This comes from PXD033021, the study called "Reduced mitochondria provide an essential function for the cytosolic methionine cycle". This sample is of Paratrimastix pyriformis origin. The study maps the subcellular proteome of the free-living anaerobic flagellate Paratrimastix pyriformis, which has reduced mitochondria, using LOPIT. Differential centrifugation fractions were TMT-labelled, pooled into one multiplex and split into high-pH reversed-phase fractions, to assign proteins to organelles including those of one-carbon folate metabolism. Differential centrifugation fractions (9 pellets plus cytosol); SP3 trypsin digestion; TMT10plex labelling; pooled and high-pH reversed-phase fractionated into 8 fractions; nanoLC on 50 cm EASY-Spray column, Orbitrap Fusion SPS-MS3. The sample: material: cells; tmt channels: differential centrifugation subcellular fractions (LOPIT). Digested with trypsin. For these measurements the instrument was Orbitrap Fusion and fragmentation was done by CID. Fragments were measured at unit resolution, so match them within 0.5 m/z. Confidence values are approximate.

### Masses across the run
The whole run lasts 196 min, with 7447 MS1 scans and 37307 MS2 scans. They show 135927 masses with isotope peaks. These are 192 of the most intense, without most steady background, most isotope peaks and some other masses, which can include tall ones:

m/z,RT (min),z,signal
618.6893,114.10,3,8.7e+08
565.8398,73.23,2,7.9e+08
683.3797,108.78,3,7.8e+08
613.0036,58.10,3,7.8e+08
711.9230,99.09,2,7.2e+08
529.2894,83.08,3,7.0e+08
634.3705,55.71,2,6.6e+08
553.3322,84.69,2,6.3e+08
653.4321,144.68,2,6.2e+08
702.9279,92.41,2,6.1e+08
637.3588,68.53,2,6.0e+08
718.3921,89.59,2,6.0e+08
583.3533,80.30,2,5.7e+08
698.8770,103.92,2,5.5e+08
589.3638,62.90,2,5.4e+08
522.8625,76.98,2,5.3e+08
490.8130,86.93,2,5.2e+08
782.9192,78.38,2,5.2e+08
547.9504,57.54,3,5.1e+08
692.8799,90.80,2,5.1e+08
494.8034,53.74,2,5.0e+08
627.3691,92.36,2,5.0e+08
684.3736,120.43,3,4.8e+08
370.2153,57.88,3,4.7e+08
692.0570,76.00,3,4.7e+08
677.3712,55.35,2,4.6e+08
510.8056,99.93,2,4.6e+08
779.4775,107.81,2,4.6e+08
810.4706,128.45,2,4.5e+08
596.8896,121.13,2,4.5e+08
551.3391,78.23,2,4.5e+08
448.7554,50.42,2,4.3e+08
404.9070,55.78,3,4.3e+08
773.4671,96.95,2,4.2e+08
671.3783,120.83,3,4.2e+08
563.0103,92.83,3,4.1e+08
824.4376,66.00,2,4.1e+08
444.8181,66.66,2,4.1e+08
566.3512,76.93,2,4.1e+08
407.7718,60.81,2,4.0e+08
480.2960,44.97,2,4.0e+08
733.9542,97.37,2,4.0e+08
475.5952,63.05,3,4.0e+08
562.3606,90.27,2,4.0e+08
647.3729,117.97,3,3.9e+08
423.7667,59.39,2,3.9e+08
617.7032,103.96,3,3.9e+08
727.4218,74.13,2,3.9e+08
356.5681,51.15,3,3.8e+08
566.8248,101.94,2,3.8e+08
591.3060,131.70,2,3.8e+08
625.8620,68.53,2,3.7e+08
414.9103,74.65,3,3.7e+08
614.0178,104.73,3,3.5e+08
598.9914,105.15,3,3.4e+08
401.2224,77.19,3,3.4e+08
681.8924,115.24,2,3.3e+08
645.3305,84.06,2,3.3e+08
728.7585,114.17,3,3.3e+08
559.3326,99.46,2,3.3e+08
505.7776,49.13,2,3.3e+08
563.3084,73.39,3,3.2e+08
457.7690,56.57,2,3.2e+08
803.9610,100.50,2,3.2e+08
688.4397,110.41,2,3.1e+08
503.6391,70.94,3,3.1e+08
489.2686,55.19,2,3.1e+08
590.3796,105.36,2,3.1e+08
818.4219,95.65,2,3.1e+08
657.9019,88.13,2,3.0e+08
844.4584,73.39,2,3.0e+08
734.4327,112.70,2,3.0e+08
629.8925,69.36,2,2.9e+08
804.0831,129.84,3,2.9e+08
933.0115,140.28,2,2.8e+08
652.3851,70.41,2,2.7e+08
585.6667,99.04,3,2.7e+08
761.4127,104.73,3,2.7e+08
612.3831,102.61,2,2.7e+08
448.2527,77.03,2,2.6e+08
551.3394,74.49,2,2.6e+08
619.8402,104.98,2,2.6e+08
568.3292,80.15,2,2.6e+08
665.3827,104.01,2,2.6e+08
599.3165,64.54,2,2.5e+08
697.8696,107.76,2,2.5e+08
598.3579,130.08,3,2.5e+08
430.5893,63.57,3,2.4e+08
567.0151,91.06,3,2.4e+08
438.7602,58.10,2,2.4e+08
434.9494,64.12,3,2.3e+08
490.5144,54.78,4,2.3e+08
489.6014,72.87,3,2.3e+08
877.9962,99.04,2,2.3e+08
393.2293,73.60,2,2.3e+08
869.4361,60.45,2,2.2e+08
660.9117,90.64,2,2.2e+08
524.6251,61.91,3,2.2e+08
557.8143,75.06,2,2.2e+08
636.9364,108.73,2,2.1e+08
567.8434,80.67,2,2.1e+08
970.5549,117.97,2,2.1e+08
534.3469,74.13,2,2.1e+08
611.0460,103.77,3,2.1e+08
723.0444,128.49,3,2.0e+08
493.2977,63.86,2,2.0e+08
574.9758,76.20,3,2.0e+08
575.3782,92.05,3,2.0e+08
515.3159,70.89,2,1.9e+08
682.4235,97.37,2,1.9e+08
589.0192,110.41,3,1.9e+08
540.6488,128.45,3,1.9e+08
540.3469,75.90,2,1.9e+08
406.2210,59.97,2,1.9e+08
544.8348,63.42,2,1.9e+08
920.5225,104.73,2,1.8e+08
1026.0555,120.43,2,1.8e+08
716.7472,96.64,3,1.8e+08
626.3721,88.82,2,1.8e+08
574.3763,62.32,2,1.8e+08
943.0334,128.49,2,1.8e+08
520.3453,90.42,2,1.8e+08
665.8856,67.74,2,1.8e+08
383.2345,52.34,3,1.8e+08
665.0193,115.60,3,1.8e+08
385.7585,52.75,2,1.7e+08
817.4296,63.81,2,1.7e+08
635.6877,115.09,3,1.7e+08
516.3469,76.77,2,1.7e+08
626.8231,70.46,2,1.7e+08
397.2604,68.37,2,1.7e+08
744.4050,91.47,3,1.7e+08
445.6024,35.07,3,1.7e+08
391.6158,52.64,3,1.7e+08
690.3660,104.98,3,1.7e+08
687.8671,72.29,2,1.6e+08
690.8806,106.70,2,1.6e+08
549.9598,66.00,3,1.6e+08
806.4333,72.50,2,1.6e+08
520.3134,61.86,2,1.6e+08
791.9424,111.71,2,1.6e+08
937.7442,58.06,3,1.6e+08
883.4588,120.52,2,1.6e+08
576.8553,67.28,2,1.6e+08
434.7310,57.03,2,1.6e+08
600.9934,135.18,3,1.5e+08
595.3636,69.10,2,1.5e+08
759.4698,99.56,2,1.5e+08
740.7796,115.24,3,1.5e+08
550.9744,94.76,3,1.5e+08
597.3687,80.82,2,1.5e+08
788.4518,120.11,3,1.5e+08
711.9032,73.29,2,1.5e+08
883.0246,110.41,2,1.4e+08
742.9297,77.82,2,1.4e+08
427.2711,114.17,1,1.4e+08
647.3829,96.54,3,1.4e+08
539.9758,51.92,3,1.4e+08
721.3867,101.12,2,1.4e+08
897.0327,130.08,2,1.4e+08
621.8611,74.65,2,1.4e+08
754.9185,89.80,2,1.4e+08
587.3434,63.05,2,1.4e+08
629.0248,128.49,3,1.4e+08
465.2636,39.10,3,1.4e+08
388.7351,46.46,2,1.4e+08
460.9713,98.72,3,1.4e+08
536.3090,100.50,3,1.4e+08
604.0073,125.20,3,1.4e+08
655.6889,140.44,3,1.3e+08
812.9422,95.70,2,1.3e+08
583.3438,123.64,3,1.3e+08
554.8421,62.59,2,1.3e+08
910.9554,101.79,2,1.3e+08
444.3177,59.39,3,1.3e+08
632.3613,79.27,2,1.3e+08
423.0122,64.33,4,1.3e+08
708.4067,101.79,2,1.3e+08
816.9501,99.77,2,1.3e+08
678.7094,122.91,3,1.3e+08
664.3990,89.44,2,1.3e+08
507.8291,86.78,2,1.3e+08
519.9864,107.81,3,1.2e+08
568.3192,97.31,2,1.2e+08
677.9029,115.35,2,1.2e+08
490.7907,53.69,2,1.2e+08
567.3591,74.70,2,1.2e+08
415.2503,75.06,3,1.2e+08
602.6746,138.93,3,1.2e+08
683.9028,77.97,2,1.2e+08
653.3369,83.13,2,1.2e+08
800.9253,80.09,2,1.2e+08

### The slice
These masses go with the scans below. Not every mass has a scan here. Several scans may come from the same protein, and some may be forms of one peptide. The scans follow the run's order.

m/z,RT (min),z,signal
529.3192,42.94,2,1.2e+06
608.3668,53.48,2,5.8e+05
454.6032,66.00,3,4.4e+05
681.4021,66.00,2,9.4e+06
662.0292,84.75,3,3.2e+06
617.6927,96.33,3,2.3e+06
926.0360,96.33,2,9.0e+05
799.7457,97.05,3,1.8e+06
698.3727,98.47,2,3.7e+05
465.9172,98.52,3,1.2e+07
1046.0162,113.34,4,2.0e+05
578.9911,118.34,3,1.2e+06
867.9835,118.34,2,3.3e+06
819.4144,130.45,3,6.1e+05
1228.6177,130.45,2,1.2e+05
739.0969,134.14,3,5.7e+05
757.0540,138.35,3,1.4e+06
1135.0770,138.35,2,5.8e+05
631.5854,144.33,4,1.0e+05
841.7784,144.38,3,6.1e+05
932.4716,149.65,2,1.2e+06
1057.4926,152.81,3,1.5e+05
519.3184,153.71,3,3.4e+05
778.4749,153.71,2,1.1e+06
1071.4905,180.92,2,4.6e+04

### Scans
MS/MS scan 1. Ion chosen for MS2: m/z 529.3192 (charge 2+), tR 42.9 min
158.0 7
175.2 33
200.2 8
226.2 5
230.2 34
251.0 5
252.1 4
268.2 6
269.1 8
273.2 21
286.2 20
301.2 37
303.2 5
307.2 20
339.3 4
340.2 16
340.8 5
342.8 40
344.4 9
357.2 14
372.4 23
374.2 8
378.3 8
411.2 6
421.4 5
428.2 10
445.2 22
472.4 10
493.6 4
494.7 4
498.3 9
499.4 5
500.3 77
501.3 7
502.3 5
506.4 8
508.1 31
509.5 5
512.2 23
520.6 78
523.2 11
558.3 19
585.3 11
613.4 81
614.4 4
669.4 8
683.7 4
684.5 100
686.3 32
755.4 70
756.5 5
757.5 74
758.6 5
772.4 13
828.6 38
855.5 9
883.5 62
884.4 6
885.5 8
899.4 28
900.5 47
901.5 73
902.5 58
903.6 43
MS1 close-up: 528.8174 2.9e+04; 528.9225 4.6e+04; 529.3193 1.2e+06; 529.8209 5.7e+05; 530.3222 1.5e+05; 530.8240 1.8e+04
Candidate peptides:
1. [TMT6plex]-AAQIAAQR	firm, 99%
Ion assignments:
158.0 7 y1-NH3+
175.2 33 y1+
200.2 8 unassigned
226.2 5 unassigned
230.2 34 unassigned
251.0 5 unassigned
252.1 4 unassigned
268.2 6 unassigned
269.1 8 unassigned
273.2 21 a1+
286.2 20 y2-NH3+
301.2 37 b1+
303.2 5 y2+
307.2 20 unassigned
339.3 4 unassigned
340.2 16 unassigned
340.8 5 unassigned
342.8 40 unassigned
344.4 9 a2+
357.2 14 y3-NH3+
372.4 23 b2+
374.2 8 y3+
378.3 8 unassigned
411.2 6 unassigned
421.4 5 unassigned
428.2 10 y4-NH3+
445.2 22 y4+
472.4 10 a3+
493.6 4 unassigned
494.7 4 unassigned
498.3 9 unassigned
499.4 5 unassigned
500.3 77 b3+
501.3 7 b3+ isotope
502.3 5 unassigned
506.4 8 unassigned
508.1 31 unassigned
509.5 5 unassigned
512.2 23 unassigned
520.6 78 precursor-H2O++
523.2 11 unassigned
558.3 19 y5+
585.3 11 unassigned
613.4 81 b4+
614.4 4 b4+ isotope
669.4 8 y6-NH3+
683.7 4 unassigned
684.5 100 b5+
686.3 32 y6+
755.4 70 b6+
756.5 5 b6+ isotope
757.5 74 y7+
758.6 5 y7+ isotope
772.4 13 unassigned
828.6 38 unassigned
855.5 9 a7+
883.5 62 b7+
884.4 6 b7+ isotope
885.5 8 unassigned
899.4 28 unassigned
900.5 47 unassigned
901.5 73 unassigned
902.5 58 unassigned
903.6 43 unassigned

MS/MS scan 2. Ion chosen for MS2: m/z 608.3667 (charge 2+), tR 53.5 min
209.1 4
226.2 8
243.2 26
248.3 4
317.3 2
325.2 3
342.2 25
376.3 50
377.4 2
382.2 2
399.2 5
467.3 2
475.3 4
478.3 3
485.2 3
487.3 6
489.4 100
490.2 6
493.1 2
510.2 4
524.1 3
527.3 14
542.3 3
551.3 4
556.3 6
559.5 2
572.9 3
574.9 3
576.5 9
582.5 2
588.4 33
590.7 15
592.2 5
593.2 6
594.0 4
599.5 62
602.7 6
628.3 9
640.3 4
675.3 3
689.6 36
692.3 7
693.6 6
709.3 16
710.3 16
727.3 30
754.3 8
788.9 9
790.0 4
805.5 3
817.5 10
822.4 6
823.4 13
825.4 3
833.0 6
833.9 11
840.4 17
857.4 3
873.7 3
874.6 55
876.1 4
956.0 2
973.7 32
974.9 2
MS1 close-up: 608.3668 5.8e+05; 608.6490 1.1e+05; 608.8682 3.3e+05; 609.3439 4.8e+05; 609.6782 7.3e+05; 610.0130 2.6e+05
Candidate peptides:
1. NQVGQTVIK[TMT6plex]	firm, 99%
Ion assignments:
209.1 4 unassigned
226.2 8 b2-NH3+
243.2 26 b2+
248.3 4 unassigned
317.3 2 unassigned
325.2 3 b3-NH3+
342.2 25 b3+
376.3 50 y1+
377.4 2 y1+ isotope
382.2 2 b4-NH3+
399.2 5 b4+
467.3 2 unassigned
475.3 4 unassigned
478.3 3 unassigned
485.2 3 unassigned
487.3 6 unassigned
489.4 100 y2+
490.2 6 y2+ isotope
493.1 2 unassigned
510.2 4 b5-NH3+
524.1 3 unassigned
527.3 14 b5+
542.3 3 unassigned
551.3 4 unassigned
556.3 6 unassigned
559.5 2 unassigned
572.9 3 unassigned
574.9 3 unassigned
576.5 9 unassigned
582.5 2 unassigned
588.4 33 y3+
590.7 15 unassigned
592.2 5 unassigned
593.2 6 unassigned
594.0 4 unassigned
599.5 62 precursor-H2O++
602.7 6 unassigned
628.3 9 b6+
640.3 4 unassigned
675.3 3 unassigned
689.6 36 y4+
692.3 7 unassigned
693.6 6 unassigned
709.3 16 b7-H2O+
710.3 16 b7-NH3+
727.3 30 b7+
754.3 8 unassigned
788.9 9 unassigned
790.0 4 unassigned
805.5 3 unassigned
817.5 10 y5+
822.4 6 b8-H2O+
823.4 13 b8-NH3+
825.4 3 unassigned
833.0 6 unassigned
833.9 11 unassigned
840.4 17 b8+
857.4 3 unassigned
873.7 3 unassigned
874.6 55 y6+
876.1 4 unassigned
956.0 2 unassigned
973.7 32 y7+
974.9 2 unassigned

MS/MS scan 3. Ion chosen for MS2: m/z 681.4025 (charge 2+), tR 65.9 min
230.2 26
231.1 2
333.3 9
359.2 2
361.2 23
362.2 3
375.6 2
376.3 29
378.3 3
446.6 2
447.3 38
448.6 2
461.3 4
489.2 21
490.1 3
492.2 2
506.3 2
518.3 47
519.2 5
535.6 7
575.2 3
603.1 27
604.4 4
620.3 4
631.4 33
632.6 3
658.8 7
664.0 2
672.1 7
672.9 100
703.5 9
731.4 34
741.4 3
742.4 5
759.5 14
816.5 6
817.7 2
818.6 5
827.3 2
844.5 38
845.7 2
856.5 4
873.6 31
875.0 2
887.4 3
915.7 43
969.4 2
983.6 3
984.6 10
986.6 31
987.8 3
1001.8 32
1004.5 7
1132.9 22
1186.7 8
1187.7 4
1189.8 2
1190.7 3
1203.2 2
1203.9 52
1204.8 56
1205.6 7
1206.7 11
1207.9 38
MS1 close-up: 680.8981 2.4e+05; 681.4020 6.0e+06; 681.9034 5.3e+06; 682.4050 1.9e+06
Candidate peptides:
1. [TMT6plex]-MQNQLAAK[TMT6plex]	firm, 99%
Ion assignments:
230.2 26 unassigned
231.1 2 unassigned
333.3 9 a1+
359.2 2 unassigned
361.2 23 b1+
362.2 3 b1+ isotope
375.6 2 unassigned
376.3 29 y1+
378.3 3 unassigned
446.6 2 unassigned
447.3 38 y2+
448.6 2 unassigned
461.3 4 a2+
489.2 21 b2+
490.1 3 b2+ isotope
492.2 2 unassigned
506.3 2 unassigned
518.3 47 y3+
519.2 5 y3+ isotope
535.6 7 unassigned
575.2 3 unassigned
603.1 27 unassigned
604.4 4 unassigned
620.3 4 unassigned
631.4 33 y4+
632.6 3 unassigned
658.8 7 unassigned
664.0 2 unassigned
672.1 7 unassigned
672.9 100 precursor-H2O++
703.5 9 a4+
731.4 34 b4+
741.4 3 unassigned
742.4 5 y5-NH3+
759.5 14 y5+
816.5 6 a5+
817.7 2 unassigned
818.6 5 unassigned
827.3 2 unassigned
844.5 38 b5+
845.7 2 unassigned
856.5 4 y6-NH3+
873.6 31 y6+
875.0 2 unassigned
887.4 3 unassigned
915.7 43 b6+
969.4 2 unassigned
983.6 3 unassigned
984.6 10 y7-NH3+
986.6 31 b7+
987.8 3 unassigned
1001.8 32 y7+
1004.5 7 unassigned
1132.9 22 unassigned
1186.7 8 unassigned
1187.7 4 unassigned
1189.8 2 unassigned
1190.7 3 unassigned
1203.2 2 unassigned
1203.9 52 unassigned
1204.8 56 unassigned
1205.6 7 unassigned
1206.7 11 unassigned
1207.9 38 unassigned

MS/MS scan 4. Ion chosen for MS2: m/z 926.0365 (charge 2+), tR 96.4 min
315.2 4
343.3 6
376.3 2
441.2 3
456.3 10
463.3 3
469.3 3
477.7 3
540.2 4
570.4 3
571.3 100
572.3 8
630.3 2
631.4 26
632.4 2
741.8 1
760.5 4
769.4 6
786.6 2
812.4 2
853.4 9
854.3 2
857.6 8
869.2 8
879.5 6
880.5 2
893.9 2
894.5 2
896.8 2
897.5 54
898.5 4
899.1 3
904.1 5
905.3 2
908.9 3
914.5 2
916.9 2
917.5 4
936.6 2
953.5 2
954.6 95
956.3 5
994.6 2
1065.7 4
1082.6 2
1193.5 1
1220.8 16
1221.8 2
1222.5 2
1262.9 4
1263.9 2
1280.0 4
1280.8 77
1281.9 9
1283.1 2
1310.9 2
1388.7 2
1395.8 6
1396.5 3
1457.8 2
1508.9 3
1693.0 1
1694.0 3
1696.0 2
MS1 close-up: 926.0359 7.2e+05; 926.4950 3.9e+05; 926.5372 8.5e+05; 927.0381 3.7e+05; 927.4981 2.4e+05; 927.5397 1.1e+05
Candidate peptides:
1. [TMT6plex]-IIDPTQPPEPASK[TMT6plex]	firm, 99%
Ion assignments:
315.2 4 a1+
343.3 6 b1+
376.3 2 y1+
441.2 3 unassigned
456.3 10 b2+
463.3 3 y2+
469.3 3 unassigned
477.7 3 y7++
540.2 4 unassigned
570.4 3 unassigned
571.3 100 b3+
572.3 8 b3+ isotope
630.3 2 unassigned
631.4 26 y4+
632.4 2 y4+ isotope
741.8 1 unassigned
760.5 4 y5+
769.4 6 b5+
786.6 2 unassigned
812.4 2 unassigned
853.4 9 unassigned
854.3 2 unassigned
857.6 8 y6+
869.2 8 unassigned
879.5 6 b6-H2O+
880.5 2 unassigned
893.9 2 unassigned
894.5 2 unassigned
896.8 2 unassigned
897.5 54 b6+
898.5 4 b6+ isotope
899.1 3 unassigned
904.1 5 unassigned
905.3 2 unassigned
908.9 3 unassigned
914.5 2 unassigned
916.9 2 unassigned
917.5 4 unassigned
936.6 2 unassigned
953.5 2 unassigned
954.6 95 y7+
956.3 5 unassigned
994.6 2 b7+
1065.7 4 y8-NH3+
1082.6 2 unassigned
1193.5 1 unassigned
1220.8 16 b9+
1221.8 2 b9+ isotope
1222.5 2 unassigned
1262.9 4 unassigned
1263.9 2 unassigned
1280.0 4 unassigned
1280.8 77 y10+
1281.9 9 y10+ isotope
1283.1 2 unassigned
1310.9 2 unassigned
1388.7 2 b11+
1395.8 6 y11+
1396.5 3 unassigned
1457.8 2 b12-H2O+
1508.9 3 y12+
1693.0 1 unassigned
1694.0 3 unassigned
1696.0 2 unassigned

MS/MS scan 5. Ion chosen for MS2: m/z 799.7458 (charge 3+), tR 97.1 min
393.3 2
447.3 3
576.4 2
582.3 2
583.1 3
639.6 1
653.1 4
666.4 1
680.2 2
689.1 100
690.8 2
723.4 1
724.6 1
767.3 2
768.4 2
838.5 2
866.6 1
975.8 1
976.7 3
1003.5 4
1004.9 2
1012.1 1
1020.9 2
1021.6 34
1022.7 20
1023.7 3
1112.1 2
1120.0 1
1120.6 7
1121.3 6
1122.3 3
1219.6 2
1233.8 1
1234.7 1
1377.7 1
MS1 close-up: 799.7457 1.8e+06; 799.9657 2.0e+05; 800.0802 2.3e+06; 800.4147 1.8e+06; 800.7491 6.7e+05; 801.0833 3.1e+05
Candidate peptides:
1. [TMT6plex]-YSWEVNRPDPSNFEAK[TMT6plex]	good, 90%
Ion assignments:
393.3 2 unassigned
447.3 3 y2+
576.4 2 unassigned
582.3 2 unassigned
583.1 3 b7++
639.6 1 unassigned
653.1 4 unassigned
666.4 1 unassigned
680.2 2 unassigned
689.1 100 b9++
690.8 2 unassigned
723.4 1 unassigned
724.6 1 unassigned
767.3 2 unassigned
768.4 2 unassigned
838.5 2 unassigned
866.6 1 unassigned
975.8 1 unassigned
976.7 3 unassigned
1003.5 4 unassigned
1004.9 2 unassigned
1012.1 1 unassigned
1020.9 2 unassigned
1021.6 34 y7+
1022.7 20 y7+ isotope
1023.7 3 unassigned
1112.1 2 unassigned
1120.0 1 unassigned
1120.6 7 unassigned
1121.3 6 unassigned
1122.3 3 unassigned
1219.6 2 unassigned
1233.8 1 unassigned
1234.7 1 unassigned
1377.7 1 unassigned

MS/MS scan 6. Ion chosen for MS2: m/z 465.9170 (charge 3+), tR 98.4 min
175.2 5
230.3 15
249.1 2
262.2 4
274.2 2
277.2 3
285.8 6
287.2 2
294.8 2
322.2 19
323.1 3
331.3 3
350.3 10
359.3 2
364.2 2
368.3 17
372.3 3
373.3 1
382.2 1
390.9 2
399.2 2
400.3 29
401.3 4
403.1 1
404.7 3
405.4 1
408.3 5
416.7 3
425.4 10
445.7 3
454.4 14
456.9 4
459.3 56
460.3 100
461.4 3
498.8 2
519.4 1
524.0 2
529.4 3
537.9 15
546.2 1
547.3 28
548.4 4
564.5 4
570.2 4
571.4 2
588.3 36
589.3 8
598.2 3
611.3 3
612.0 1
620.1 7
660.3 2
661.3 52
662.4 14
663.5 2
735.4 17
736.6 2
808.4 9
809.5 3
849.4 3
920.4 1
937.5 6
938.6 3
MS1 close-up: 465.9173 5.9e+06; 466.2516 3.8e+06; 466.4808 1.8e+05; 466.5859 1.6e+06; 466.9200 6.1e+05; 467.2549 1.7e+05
Candidate peptides:
1. [TMT6plex]-GLFNFEHFR	firm, 99%
Ion assignments:
175.2 5 y1+
230.3 15 y3++
249.1 2 unassigned
262.2 4 unassigned
274.2 2 unassigned
277.2 3 unassigned
285.8 6 unassigned
287.2 2 b1+
294.8 2 unassigned
322.2 19 y2+
323.1 3 unassigned
331.3 3 b4++
350.3 10 unassigned
359.3 2 unassigned
364.2 2 unassigned
368.3 17 y5++
372.3 3 a2+
373.3 1 unassigned
382.2 1 unassigned
390.9 2 unassigned
399.2 2 unassigned
400.3 29 b2+
401.3 4 b2+ isotope
403.1 1 unassigned
404.7 3 b5++
405.4 1 unassigned
408.3 5 unassigned
416.7 3 unassigned
425.4 10 y6++
445.7 3 unassigned
454.4 14 unassigned
456.9 4 unassigned
459.3 56 y3+
460.3 100 unassigned
461.4 3 unassigned
498.8 2 y7++
519.4 1 unassigned
524.0 2 unassigned
529.4 3 unassigned
537.9 15 b7++
546.2 1 unassigned
547.3 28 b3+
548.4 4 b3+ isotope
564.5 4 unassigned
570.2 4 y4-H2O+
571.4 2 y4-H2O+ isotope
588.3 36 y4+
589.3 8 y4+ isotope
598.2 3 unassigned
611.3 3 b8++
612.0 1 unassigned
620.1 7 unassigned
660.3 2 unassigned
661.3 52 b4+
662.4 14 b4+ isotope
663.5 2 unassigned
735.4 17 y5+
736.6 2 unassigned
808.4 9 b5+
809.5 3 b5+ isotope
849.4 3 y6+
920.4 1 unassigned
937.5 6 b6+
938.6 3 b6+ isotope

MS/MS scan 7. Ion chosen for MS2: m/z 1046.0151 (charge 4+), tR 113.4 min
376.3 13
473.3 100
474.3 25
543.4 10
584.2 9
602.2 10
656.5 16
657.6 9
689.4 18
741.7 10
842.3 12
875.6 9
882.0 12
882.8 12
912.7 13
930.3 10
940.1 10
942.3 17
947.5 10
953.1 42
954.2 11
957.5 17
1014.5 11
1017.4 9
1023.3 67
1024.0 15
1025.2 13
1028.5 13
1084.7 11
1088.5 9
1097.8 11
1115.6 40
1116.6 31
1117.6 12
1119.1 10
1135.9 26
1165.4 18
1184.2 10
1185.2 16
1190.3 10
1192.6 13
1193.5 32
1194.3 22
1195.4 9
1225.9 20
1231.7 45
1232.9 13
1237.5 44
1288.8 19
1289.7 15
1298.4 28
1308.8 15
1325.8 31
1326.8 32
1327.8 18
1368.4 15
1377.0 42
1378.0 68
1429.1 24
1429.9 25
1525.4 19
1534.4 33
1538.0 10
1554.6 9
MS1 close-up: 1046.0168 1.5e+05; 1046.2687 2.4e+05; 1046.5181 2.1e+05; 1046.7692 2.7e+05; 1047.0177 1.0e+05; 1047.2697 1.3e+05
Candidate peptides:
1. [TMT6plex]-EIALGEDGTPLPDPEEEEEDK[TMT6plex]PEEGAADASEPK[TMT6plex]	firm, 99%
Ion assignments:
376.3 13 y1+
473.3 100 y2+
474.3 25 y2+ isotope
543.4 10 b3+
584.2 9 unassigned
602.2 10 y3+ or y10++
656.5 16 b4+
657.6 9 unassigned
689.4 18 y4+
741.7 10 unassigned
842.3 12 unassigned
875.6 9 y6+
882.0 12 unassigned
882.8 12 unassigned
912.7 13 unassigned
930.3 10 unassigned
940.1 10 unassigned
942.3 17 unassigned
947.5 10 unassigned
953.1 42 y22+++
954.2 11 unassigned
957.5 17 b7+
1014.5 11 b8+
1017.4 9 unassigned
1023.3 67 y24+++
1024.0 15 unassigned
1025.2 13 unassigned
1028.5 13 unassigned
1084.7 11 unassigned
1088.5 9 unassigned
1097.8 11 unassigned
1115.6 40 b9+
1116.6 31 b9+ isotope
1117.6 12 unassigned
1119.1 10 unassigned
1135.9 26 unassigned
1165.4 18 unassigned
1184.2 10 unassigned
1185.2 16 unassigned
1190.3 10 unassigned
1192.6 13 unassigned
1193.5 32 unassigned
1194.3 22 unassigned
1195.4 9 unassigned
1225.9 20 unassigned
1231.7 45 unassigned
1232.9 13 unassigned
1237.5 44 y31+++
1288.8 19 unassigned
1289.7 15 unassigned
1298.4 28 unassigned
1308.8 15 unassigned
1325.8 31 b11+
1326.8 32 b11+ isotope
1327.8 18 unassigned
1368.4 15 unassigned
1377.0 42 b21++
1378.0 68 unassigned
1429.1 24 y22++
1429.9 25 y12+
1525.4 19 unassigned
1534.4 33 unassigned
1538.0 10 unassigned
1554.6 9 b24++

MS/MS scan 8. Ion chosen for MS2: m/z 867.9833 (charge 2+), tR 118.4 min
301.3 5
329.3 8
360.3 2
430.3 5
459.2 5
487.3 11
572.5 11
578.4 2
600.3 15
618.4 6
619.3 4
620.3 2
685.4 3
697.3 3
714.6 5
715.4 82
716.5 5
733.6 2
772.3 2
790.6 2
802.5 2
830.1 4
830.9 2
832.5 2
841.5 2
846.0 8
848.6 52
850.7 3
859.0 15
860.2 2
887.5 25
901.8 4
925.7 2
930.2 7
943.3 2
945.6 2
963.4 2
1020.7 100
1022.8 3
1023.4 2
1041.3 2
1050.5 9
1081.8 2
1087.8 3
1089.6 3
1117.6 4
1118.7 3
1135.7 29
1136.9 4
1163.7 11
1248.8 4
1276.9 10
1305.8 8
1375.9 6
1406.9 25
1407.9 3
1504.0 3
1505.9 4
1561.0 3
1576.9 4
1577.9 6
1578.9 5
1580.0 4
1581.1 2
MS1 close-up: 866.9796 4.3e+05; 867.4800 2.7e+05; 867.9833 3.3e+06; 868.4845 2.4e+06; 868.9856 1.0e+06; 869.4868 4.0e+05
Candidate peptides:
1. [TMT6plex]-VTGLN[Deamidated]GDYLIVQGR	firm, 99%
Ion assignments:
301.3 5 a1+
329.3 8 b1+
360.3 2 y3+
430.3 5 b2+
459.2 5 unassigned
487.3 11 b3+
572.5 11 y5+ or a4+
578.4 2 unassigned
600.3 15 b4+
618.4 6 unassigned
619.3 4 unassigned
620.3 2 unassigned
685.4 3 y6+
697.3 3 unassigned
714.6 5 unassigned
715.4 82 b5+
716.5 5 b5+ isotope
733.6 2 unassigned
772.3 2 b6+
790.6 2 unassigned
802.5 2 unassigned
830.1 4 unassigned
830.9 2 unassigned
832.5 2 unassigned
841.5 2 unassigned
846.0 8 unassigned
848.6 52 y7+
850.7 3 unassigned
859.0 15 precursor-H2O++
860.2 2 unassigned
887.5 25 b7+
901.8 4 unassigned
925.7 2 unassigned
930.2 7 unassigned
943.3 2 unassigned
945.6 2 y8-H2O+
963.4 2 unassigned
1020.7 100 y9+
1022.8 3 unassigned
1023.4 2 unassigned
1041.3 2 unassigned
1050.5 9 b8+
1081.8 2 unassigned
1087.8 3 unassigned
1089.6 3 unassigned
1117.6 4 y10-H2O+
1118.7 3 unassigned
1135.7 29 y10+
1136.9 4 y10+ isotope
1163.7 11 b9+
1248.8 4 unassigned
1276.9 10 b10+
1305.8 8 y12+
1375.9 6 b11+
1406.9 25 y13+
1407.9 3 y13+ isotope
1504.0 3 b12+
1505.9 4 unassigned
1561.0 3 b13+
1576.9 4 unassigned
1577.9 6 unassigned
1578.9 5 unassigned
1580.0 4 unassigned
1581.1 2 unassigned

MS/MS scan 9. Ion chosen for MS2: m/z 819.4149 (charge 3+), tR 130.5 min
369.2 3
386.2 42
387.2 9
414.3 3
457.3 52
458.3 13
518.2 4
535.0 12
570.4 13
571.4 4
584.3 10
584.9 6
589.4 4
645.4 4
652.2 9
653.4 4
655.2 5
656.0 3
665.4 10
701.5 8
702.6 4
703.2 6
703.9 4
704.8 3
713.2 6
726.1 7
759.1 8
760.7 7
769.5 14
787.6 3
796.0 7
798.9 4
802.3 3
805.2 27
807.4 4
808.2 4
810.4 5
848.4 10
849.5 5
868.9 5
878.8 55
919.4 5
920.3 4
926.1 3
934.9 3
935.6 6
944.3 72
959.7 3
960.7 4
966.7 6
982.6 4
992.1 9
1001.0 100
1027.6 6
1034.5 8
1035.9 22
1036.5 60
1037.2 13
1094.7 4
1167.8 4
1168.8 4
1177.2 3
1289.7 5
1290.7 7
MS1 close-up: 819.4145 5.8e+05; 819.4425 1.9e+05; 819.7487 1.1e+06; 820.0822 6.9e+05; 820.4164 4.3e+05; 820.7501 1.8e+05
Candidate peptides:
1. [TMT6plex]-C[Carbamidomethyl]YVGTGVQNTDIAFMLAPNR	firm, 99%
Ion assignments:
369.2 3 y3-NH3+
386.2 42 y3+
387.2 9 y3+ isotope
414.3 3 unassigned
457.3 52 y4+
458.3 13 y4+ isotope
518.2 4 unassigned
535.0 12 unassigned
570.4 13 y5+
571.4 4 y5+ isotope
584.3 10 unassigned
584.9 6 unassigned
589.4 4 unassigned
645.4 4 unassigned
652.2 9 b3+
653.4 4 b3+ isotope
655.2 5 unassigned
656.0 3 unassigned
665.4 10 unassigned
701.5 8 y6+
702.6 4 y6+ isotope
703.2 6 unassigned
703.9 4 b11-H2O++
704.8 3 unassigned
713.2 6 unassigned
726.1 7 unassigned
759.1 8 unassigned
760.7 7 unassigned
769.5 14 b12++
787.6 3 unassigned
796.0 7 unassigned
798.9 4 unassigned
802.3 3 unassigned
805.2 27 b13++
807.4 4 unassigned
808.2 4 unassigned
810.4 5 b5+
848.4 10 y7+
849.5 5 unassigned
868.9 5 unassigned
878.8 55 b14++
919.4 5 y8+
920.3 4 y8+ isotope
926.1 3 unassigned
934.9 3 unassigned
935.6 6 unassigned
944.3 72 b15++
959.7 3 unassigned
960.7 4 unassigned
966.7 6 b7+
982.6 4 unassigned
992.1 9 unassigned
1001.0 100 b16++
1027.6 6 unassigned
1034.5 8 unassigned
1035.9 22 b17++
1036.5 60 unassigned
1037.2 13 unassigned
1094.7 4 b8+
1167.8 4 unassigned
1168.8 4 unassigned
1177.2 3 unassigned
1289.7 5 unassigned
1290.7 7 unassigned

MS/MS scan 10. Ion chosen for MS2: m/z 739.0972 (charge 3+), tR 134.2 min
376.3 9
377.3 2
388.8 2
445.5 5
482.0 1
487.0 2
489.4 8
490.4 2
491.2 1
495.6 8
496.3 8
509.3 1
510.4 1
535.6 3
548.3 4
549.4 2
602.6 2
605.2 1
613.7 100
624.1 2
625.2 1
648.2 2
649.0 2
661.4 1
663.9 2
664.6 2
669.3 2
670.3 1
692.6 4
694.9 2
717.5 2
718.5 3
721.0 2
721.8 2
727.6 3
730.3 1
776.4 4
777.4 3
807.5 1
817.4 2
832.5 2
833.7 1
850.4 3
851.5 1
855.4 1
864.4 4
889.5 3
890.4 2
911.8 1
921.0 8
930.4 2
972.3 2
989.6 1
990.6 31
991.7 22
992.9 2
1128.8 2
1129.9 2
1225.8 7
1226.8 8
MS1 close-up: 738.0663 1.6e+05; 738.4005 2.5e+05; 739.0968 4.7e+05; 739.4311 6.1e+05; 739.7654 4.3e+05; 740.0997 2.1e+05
Candidate peptides:
1. [TMT6plex]-AFTVQLTPPQADDIIK[TMT6plex]	firm, 99%
Ion assignments:
376.3 9 y1+
377.3 2 y1+ isotope
388.8 2 unassigned
445.5 5 unassigned
482.0 1 unassigned
487.0 2 unassigned
489.4 8 y2+
490.4 2 y2+ isotope
491.2 1 unassigned
495.6 8 b7++
496.3 8 unassigned
509.3 1 unassigned
510.4 1 unassigned
535.6 3 unassigned
548.3 4 unassigned
549.4 2 unassigned
602.6 2 unassigned
605.2 1 unassigned
613.7 100 y9++
624.1 2 unassigned
625.2 1 unassigned
648.2 2 unassigned
649.0 2 unassigned
661.4 1 unassigned
663.9 2 unassigned
664.6 2 unassigned
669.3 2 unassigned
670.3 1 unassigned
692.6 4 b11++
694.9 2 unassigned
717.5 2 y4+
718.5 3 unassigned
721.0 2 unassigned
721.8 2 unassigned
727.6 3 unassigned
730.3 1 unassigned
776.4 4 unassigned
777.4 3 unassigned
807.5 1 unassigned
817.4 2 unassigned
832.5 2 y5+
833.7 1 y5+ isotope
850.4 3 unassigned
851.5 1 unassigned
855.4 1 unassigned
864.4 4 unassigned
889.5 3 b6+
890.4 2 b6+ isotope
911.8 1 unassigned
921.0 8 unassigned
930.4 2 unassigned
972.3 2 unassigned
989.6 1 unassigned
990.6 31 b7+
991.7 22 b7+ isotope
992.9 2 unassigned
1128.8 2 y8+
1129.9 2 y8+ isotope
1225.8 7 y9+
1226.8 8 unassigned

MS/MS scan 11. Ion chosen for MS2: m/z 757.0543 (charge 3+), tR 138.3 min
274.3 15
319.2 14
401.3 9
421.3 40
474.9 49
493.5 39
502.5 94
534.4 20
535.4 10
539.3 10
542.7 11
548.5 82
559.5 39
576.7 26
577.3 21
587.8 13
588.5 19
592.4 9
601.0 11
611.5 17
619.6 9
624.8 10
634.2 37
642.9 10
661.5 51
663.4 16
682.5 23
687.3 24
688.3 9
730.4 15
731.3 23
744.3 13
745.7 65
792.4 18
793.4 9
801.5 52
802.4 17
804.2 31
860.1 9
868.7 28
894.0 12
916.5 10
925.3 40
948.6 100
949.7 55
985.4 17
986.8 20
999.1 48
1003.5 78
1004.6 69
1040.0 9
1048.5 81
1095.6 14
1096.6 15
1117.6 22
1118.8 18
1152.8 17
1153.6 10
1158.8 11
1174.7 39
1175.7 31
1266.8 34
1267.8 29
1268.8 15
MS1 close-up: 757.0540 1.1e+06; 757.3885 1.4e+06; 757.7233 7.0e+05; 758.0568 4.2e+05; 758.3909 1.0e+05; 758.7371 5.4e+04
Candidate peptides:
1. [TMT6plex]-VGSDVGGFFGNPNEELFVR	firm, 99%
Ion assignments:
274.3 15 y2+
319.2 14 unassigned
401.3 9 unassigned
421.3 40 y3+
474.9 49 unassigned
493.5 39 unassigned
502.5 94 y8++
534.4 20 y4+
535.4 10 unassigned
539.3 10 unassigned
542.7 11 unassigned
548.5 82 b9++
559.5 39 y9++
576.7 26 b10++
577.3 21 unassigned
587.8 13 y10++
588.5 19 unassigned
592.4 9 unassigned
601.0 11 unassigned
611.5 17 unassigned
619.6 9 unassigned
624.8 10 unassigned
634.2 37 b11++
642.9 10 unassigned
661.5 51 y11++
663.4 16 y5+
682.5 23 b12++
687.3 24 b5+
688.3 9 b5+ isotope
730.4 15 b13-H2O++
731.3 23 unassigned
744.3 13 b6+
745.7 65 unassigned
792.4 18 unassigned
793.4 9 unassigned
801.5 52 b7+
802.4 17 b7+ isotope
804.2 31 b14++
860.1 9 unassigned
868.7 28 b15++
894.0 12 unassigned
916.5 10 unassigned
925.3 40 b16++
948.6 100 b8+
949.7 55 b8+ isotope
985.4 17 unassigned
986.8 20 unassigned
999.1 48 unassigned
1003.5 78 y8+
1004.6 69 unassigned
1040.0 9 unassigned
1048.5 81 unassigned
1095.6 14 b9+
1096.6 15 unassigned
1117.6 22 y9+
1118.8 18 y9+ isotope
1152.8 17 b10+
1153.6 10 b10+ isotope
1158.8 11 unassigned
1174.7 39 y10+
1175.7 31 y10+ isotope
1266.8 34 b11+
1267.8 29 b11+ isotope
1268.8 15 unassigned

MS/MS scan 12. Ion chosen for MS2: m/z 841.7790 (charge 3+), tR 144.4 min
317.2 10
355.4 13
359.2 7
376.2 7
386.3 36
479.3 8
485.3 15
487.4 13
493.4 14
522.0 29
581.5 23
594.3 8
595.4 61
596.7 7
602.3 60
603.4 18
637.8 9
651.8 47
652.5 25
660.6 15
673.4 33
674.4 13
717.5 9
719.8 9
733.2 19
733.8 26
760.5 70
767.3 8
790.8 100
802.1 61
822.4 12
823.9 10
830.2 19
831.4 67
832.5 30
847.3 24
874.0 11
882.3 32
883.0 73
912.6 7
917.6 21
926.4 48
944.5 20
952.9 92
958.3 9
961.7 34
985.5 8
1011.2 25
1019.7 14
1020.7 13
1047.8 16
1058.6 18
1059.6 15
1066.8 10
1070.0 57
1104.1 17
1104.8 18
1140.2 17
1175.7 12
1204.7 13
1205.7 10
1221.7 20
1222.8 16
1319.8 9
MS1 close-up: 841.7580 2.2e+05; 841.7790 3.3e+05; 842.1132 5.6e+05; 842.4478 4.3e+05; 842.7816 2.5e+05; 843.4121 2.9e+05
Candidate peptides:
1. [TMT6plex]-EVHNIYGFLYNLASAN[Deamidated]GLAAR	firm, 98%
Ion assignments:
317.2 10 y3+
355.4 13 b4++
359.2 7 b1+
376.2 7 unassigned
386.3 36 unassigned
479.3 8 unassigned
485.3 15 unassigned
487.4 13 y5+
493.4 14 b6++
522.0 29 b7++
581.5 23 unassigned
594.3 8 unassigned
595.4 61 b3+
596.7 7 unassigned
602.3 60 y6+
603.4 18 y6+ isotope
637.8 9 unassigned
651.8 47 b9++
652.5 25 unassigned
660.6 15 unassigned
673.4 33 y7+
674.4 13 y7+ isotope
717.5 9 unassigned
719.8 9 unassigned
733.2 19 unassigned
733.8 26 b10++
760.5 70 y8+
767.3 8 unassigned
790.8 100 b11++
802.1 61 unassigned
822.4 12 b5+
823.9 10 unassigned
830.2 19 unassigned
831.4 67 y9+
832.5 30 y9+ isotope
847.3 24 b12++
874.0 11 unassigned
882.3 32 b13++
883.0 73 unassigned
912.6 7 unassigned
917.6 21 unassigned
926.4 48 b14++
944.5 20 y10+
952.9 92 unassigned
958.3 9 unassigned
961.7 34 b15++
985.5 8 b6+
1011.2 25 unassigned
1019.7 14 unassigned
1020.7 13 unassigned
1047.8 16 b17++
1058.6 18 y11+
1059.6 15 y11+ isotope
1066.8 10 unassigned
1070.0 57 unassigned
1104.1 17 b18++
1104.8 18 unassigned
1140.2 17 unassigned
1175.7 12 unassigned
1204.7 13 unassigned
1205.7 10 unassigned
1221.7 20 y12+
1222.8 16 y12+ isotope
1319.8 9 unassigned

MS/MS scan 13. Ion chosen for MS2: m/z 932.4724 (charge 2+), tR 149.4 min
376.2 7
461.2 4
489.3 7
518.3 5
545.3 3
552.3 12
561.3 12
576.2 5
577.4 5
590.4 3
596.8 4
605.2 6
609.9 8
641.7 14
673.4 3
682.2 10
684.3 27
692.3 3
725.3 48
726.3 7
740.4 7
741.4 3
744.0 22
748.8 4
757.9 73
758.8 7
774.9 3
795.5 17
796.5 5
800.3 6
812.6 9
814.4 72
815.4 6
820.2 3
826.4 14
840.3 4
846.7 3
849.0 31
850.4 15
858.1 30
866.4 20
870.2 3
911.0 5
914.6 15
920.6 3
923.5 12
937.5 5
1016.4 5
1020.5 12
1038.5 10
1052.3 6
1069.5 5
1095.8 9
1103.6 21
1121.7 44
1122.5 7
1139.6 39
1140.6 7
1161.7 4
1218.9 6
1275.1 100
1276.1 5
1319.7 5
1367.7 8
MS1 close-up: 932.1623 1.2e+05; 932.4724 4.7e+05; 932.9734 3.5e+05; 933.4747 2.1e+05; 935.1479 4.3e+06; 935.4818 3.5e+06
Candidate peptides:
1. [TMT6plex]-WEHLAATTPMFLSM	firm, 99%
Ion assignments:
376.2 7 unassigned
461.2 4 unassigned
489.3 7 unassigned
518.3 5 unassigned
545.3 3 b2+
552.3 12 unassigned
561.3 12 unassigned
576.2 5 unassigned
577.4 5 unassigned
590.4 3 unassigned
596.8 4 unassigned
605.2 6 unassigned
609.9 8 b9-H2O++
641.7 14 unassigned
673.4 3 unassigned
682.2 10 b3+
684.3 27 b10++
692.3 3 unassigned
725.3 48 y6+
726.3 7 y6+ isotope
740.4 7 unassigned
741.4 3 unassigned
744.0 22 unassigned
748.8 4 unassigned
757.9 73 b11++
758.8 7 unassigned
774.9 3 unassigned
795.5 17 b4+
796.5 5 b4+ isotope
800.3 6 unassigned
812.6 9 unassigned
814.4 72 b12++
815.4 6 unassigned
820.2 3 unassigned
826.4 14 y7+
840.3 4 unassigned
846.7 3 unassigned
849.0 31 unassigned
850.4 15 unassigned
858.1 30 b13++
866.4 20 b5+
870.2 3 unassigned
911.0 5 unassigned
914.6 15 unassigned
920.6 3 unassigned
923.5 12 precursor-H2O++
937.5 5 b6+
1016.4 5 unassigned
1020.5 12 b7-H2O+
1038.5 10 b7+
1052.3 6 unassigned
1069.5 5 y10+
1095.8 9 unassigned
1103.6 21 unassigned
1121.7 44 b8-H2O+
1122.5 7 b8-H2O+ isotope
1139.6 39 b8+
1140.6 7 b8+ isotope
1161.7 4 unassigned
1218.9 6 unassigned
1275.1 100 unassigned
1276.1 5 unassigned
1319.7 5 y12+
1367.7 8 b10+

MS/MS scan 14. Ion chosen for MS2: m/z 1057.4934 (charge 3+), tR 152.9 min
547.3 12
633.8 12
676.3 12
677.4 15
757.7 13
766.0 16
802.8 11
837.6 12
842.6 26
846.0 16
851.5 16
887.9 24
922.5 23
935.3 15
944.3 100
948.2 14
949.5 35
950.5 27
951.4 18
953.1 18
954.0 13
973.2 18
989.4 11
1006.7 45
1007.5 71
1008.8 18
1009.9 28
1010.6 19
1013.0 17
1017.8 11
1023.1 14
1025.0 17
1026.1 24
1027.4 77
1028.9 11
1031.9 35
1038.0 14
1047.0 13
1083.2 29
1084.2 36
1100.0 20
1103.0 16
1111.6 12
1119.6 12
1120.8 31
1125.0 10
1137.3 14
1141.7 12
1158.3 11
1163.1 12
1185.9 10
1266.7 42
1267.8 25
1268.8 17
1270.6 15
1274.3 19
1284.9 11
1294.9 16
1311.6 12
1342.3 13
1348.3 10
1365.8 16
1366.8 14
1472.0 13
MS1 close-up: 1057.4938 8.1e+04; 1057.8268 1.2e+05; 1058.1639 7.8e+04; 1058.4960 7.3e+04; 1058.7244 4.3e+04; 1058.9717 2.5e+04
Candidate peptides:
1. [TMT6plex]-MDTVFC[Carbamidomethyl]DGC[Carbamidomethyl]TNC[Carbamidomethyl]TIFLGPTSGSVFVR	good, 90%
Ion assignments:
547.3 12 unassigned
633.8 12 unassigned
676.3 12 b4+
677.4 15 unassigned
757.7 13 unassigned
766.0 16 unassigned
802.8 11 unassigned
837.6 12 unassigned
842.6 26 unassigned
846.0 16 unassigned
851.5 16 unassigned
887.9 24 unassigned
922.5 23 unassigned
935.3 15 unassigned
944.3 100 unassigned
948.2 14 unassigned
949.5 35 y9+
950.5 27 y9+ isotope
951.4 18 unassigned
953.1 18 b14++
954.0 13 unassigned
973.2 18 unassigned
989.4 11 unassigned
1006.7 45 y10+
1007.5 71 unassigned
1008.8 18 unassigned
1009.9 28 unassigned
1010.6 19 unassigned
1013.0 17 unassigned
1017.8 11 unassigned
1023.1 14 unassigned
1025.0 17 unassigned
1026.1 24 unassigned
1027.4 77 unassigned
1028.9 11 unassigned
1031.9 35 unassigned
1038.0 14 unassigned
1047.0 13 unassigned
1083.2 29 b16++
1084.2 36 unassigned
1100.0 20 unassigned
1103.0 16 unassigned
1111.6 12 b17++
1119.6 12 y11+
1120.8 31 unassigned
1125.0 10 unassigned
1137.3 14 unassigned
1141.7 12 unassigned
1158.3 11 unassigned
1163.1 12 unassigned
1185.9 10 unassigned
1266.7 42 y12+
1267.8 25 y12+ isotope
1268.8 17 unassigned
1270.6 15 unassigned
1274.3 19 unassigned
1284.9 11 unassigned
1294.9 16 unassigned
1311.6 12 unassigned
1342.3 13 unassigned
1348.3 10 y24++
1365.8 16 unassigned
1366.8 14 unassigned
1472.0 13 unassigned

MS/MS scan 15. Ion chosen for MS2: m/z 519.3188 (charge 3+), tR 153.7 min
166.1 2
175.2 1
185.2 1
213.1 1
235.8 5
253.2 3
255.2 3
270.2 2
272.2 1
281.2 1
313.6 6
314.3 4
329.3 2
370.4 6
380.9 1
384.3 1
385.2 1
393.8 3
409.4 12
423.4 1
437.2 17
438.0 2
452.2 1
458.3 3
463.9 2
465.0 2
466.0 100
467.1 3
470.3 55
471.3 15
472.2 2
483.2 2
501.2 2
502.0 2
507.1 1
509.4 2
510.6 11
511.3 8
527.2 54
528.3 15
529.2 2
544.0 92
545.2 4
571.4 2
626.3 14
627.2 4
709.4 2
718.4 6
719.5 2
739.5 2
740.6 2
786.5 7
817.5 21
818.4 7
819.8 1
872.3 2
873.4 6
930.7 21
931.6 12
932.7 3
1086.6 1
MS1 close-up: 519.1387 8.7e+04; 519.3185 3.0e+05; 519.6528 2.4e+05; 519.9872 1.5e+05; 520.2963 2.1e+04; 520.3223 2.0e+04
Candidate peptides:
1. [TMT6plex]-LDLFVLVGPTPR	firm, 99%
Ion assignments:
166.1 2 unassigned
175.2 1 unassigned
185.2 1 unassigned
213.1 1 unassigned
235.8 5 y4++
253.2 3 unassigned
255.2 3 unassigned
270.2 2 unassigned
272.2 1 unassigned
281.2 1 unassigned
313.6 6 y6++
314.3 4 unassigned
329.3 2 unassigned
370.4 6 y7++
380.9 1 unassigned
384.3 1 unassigned
385.2 1 unassigned
393.8 3 unassigned
409.4 12 b5++
423.4 1 unassigned
437.2 17 unassigned
438.0 2 unassigned
452.2 1 unassigned
458.3 3 b2+
463.9 2 unassigned
465.0 2 unassigned
466.0 100 b6++
467.1 3 unassigned
470.3 55 y4+
471.3 15 y4+ isotope
472.2 2 unassigned
483.2 2 unassigned
501.2 2 unassigned
502.0 2 unassigned
507.1 1 unassigned
509.4 2 unassigned
510.6 11 unassigned
511.3 8 unassigned
527.2 54 y5+
528.3 15 y5+ isotope
529.2 2 unassigned
544.0 92 b8++
545.2 4 unassigned
571.4 2 b3+
626.3 14 y6+
627.2 4 y6+ isotope
709.4 2 unassigned
718.4 6 b4+
719.5 2 b4+ isotope
739.5 2 y7+
740.6 2 unassigned
786.5 7 unassigned
817.5 21 b5+
818.4 7 b5+ isotope
819.8 1 unassigned
872.3 2 unassigned
873.4 6 unassigned
930.7 21 b6+
931.6 12 b6+ isotope
932.7 3 unassigned
1086.6 1 unassigned

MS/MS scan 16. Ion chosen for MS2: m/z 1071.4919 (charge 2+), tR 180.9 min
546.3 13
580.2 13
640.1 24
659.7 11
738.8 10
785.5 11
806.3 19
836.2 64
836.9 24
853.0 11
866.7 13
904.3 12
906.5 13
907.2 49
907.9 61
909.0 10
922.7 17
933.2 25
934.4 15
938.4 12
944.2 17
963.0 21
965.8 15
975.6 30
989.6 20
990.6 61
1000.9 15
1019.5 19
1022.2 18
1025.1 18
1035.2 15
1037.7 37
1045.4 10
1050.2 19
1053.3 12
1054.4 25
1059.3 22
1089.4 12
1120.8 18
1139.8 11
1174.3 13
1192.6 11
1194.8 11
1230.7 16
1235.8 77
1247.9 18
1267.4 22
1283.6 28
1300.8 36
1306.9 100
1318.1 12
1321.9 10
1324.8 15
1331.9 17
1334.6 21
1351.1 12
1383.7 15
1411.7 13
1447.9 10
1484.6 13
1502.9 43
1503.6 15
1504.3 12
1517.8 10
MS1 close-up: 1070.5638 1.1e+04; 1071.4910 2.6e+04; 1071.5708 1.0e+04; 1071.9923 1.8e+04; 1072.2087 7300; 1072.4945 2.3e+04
Candidate peptides: no peptide assigned

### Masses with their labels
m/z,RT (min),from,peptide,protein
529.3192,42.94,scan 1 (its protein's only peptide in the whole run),[TMT6plex]-AAQIAAQR,Uncharacterized protein (A0ABQ8UR82) (rests on one peptide)
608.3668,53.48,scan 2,NQVGQTVIK[TMT6plex],C-CAP/cofactor C-like domain-containing protein (A0ABQ8UW38)
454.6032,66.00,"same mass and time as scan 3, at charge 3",[TMT6plex]-MQNQLAAK[TMT6plex],Neutral alpha-glucosidase AB (A0ABQ8UL30)
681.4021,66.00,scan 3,[TMT6plex]-MQNQLAAK[TMT6plex],Neutral alpha-glucosidase AB (A0ABQ8UL30)
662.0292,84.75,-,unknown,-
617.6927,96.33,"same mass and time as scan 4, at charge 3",[TMT6plex]-IIDPTQPPEPASK[TMT6plex],Radial spoke head protein 9 homolog (A0ABQ8UFW8)
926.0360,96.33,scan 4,[TMT6plex]-IIDPTQPPEPASK[TMT6plex],Radial spoke head protein 9 homolog (A0ABQ8UFW8)
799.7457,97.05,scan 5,[TMT6plex]-YSWEVNRPDPSNFEAK[TMT6plex],C-CAP/cofactor C-like domain-containing protein (A0ABQ8UW38)
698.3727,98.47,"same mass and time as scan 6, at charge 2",[TMT6plex]-GLFNFEHFR,Neutral alpha-glucosidase AB (A0ABQ8UL30)
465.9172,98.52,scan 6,[TMT6plex]-GLFNFEHFR,Neutral alpha-glucosidase AB (A0ABQ8UL30)
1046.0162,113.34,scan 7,[TMT6plex]-EIALGEDGTPLPDPEEEEEDK[TMT6plex]PEEGAADASEPK[TMT6plex],Radial spoke head protein 9 homolog (A0ABQ8UFW8)
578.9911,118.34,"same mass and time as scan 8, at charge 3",[TMT6plex]-VTGLN[Deamidated]GDYLIVQGR,Radial spoke head protein 9 homolog (A0ABQ8UFW8)
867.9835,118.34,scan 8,[TMT6plex]-VTGLN[Deamidated]GDYLIVQGR,Radial spoke head protein 9 homolog (A0ABQ8UFW8)
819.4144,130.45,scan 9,[TMT6plex]-C[Carbamidomethyl]YVGTGVQNTDIAFMLAPNR,Radial spoke head protein 9 homolog (A0ABQ8UFW8)
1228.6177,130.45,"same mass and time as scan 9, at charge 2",[TMT6plex]-C[Carbamidomethyl]YVGTGVQNTDIAFMLAPNR,Radial spoke head protein 9 homolog (A0ABQ8UFW8)
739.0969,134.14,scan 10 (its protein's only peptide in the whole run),[TMT6plex]-AFTVQLTPPQADDIIK[TMT6plex],CCR4-NOT transcription complex subunit 11 (A0ABQ8UTM2) (rests on one peptide)
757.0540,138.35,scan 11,[TMT6plex]-VGSDVGGFFGNPNEELFVR,Neutral alpha-glucosidase AB (A0ABQ8UL30)
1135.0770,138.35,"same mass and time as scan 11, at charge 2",[TMT6plex]-VGSDVGGFFGNPNEELFVR,Neutral alpha-glucosidase AB (A0ABQ8UL30)
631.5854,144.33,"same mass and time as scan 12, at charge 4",[TMT6plex]-EVHNIYGFLYNLASAN[Deamidated]GLAAR,Neutral alpha-glucosidase AB (A0ABQ8UL30)
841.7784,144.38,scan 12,[TMT6plex]-EVHNIYGFLYNLASAN[Deamidated]GLAAR,Neutral alpha-glucosidase AB (A0ABQ8UL30)
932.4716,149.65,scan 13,[TMT6plex]-WEHLAATTPMFLSM,Neutral alpha-glucosidase AB (A0ABQ8UL30)
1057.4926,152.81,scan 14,[TMT6plex]-MDTVFC[Carbamidomethyl]DGC[Carbamidomethyl]TNC[Carbamidomethyl]TIFLGPTSGSVFVR,C-CAP/cofactor C-like domain-containing protein (A0ABQ8UW38)
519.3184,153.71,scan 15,[TMT6plex]-LDLFVLVGPTPR,Neutral alpha-glucosidase AB (A0ABQ8UL30)
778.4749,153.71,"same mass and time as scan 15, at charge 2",[TMT6plex]-LDLFVLVGPTPR,Neutral alpha-glucosidase AB (A0ABQ8UL30)
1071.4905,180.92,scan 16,unknown,-

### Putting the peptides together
- Scans 2, 5 and 14: 3 peptides of C-CAP/cofactor C-like domain-containing protein (PAPYR_646, A0ABQ8UW38). These scans cover residues 39-63 and 89-114 of its 346 residues.
- Scans 3, 6, 11, 12, 13 and 15: 6 peptides of Neutral alpha-glucosidase AB (PAPYR_5226, A0ABQ8UL30). These scans cover residues 163-171, 276-287, 366-373, 555-575, 607-620 and 628-646 of its 968 residues.
- Scans 4, 7, 8 and 9: 4 peptides of Radial spoke head protein 9 homolog (PAPYR_6266, A0ABQ8UFW8). These scans cover residues 46-59, 112-157 and 294-313 of its 359 residues.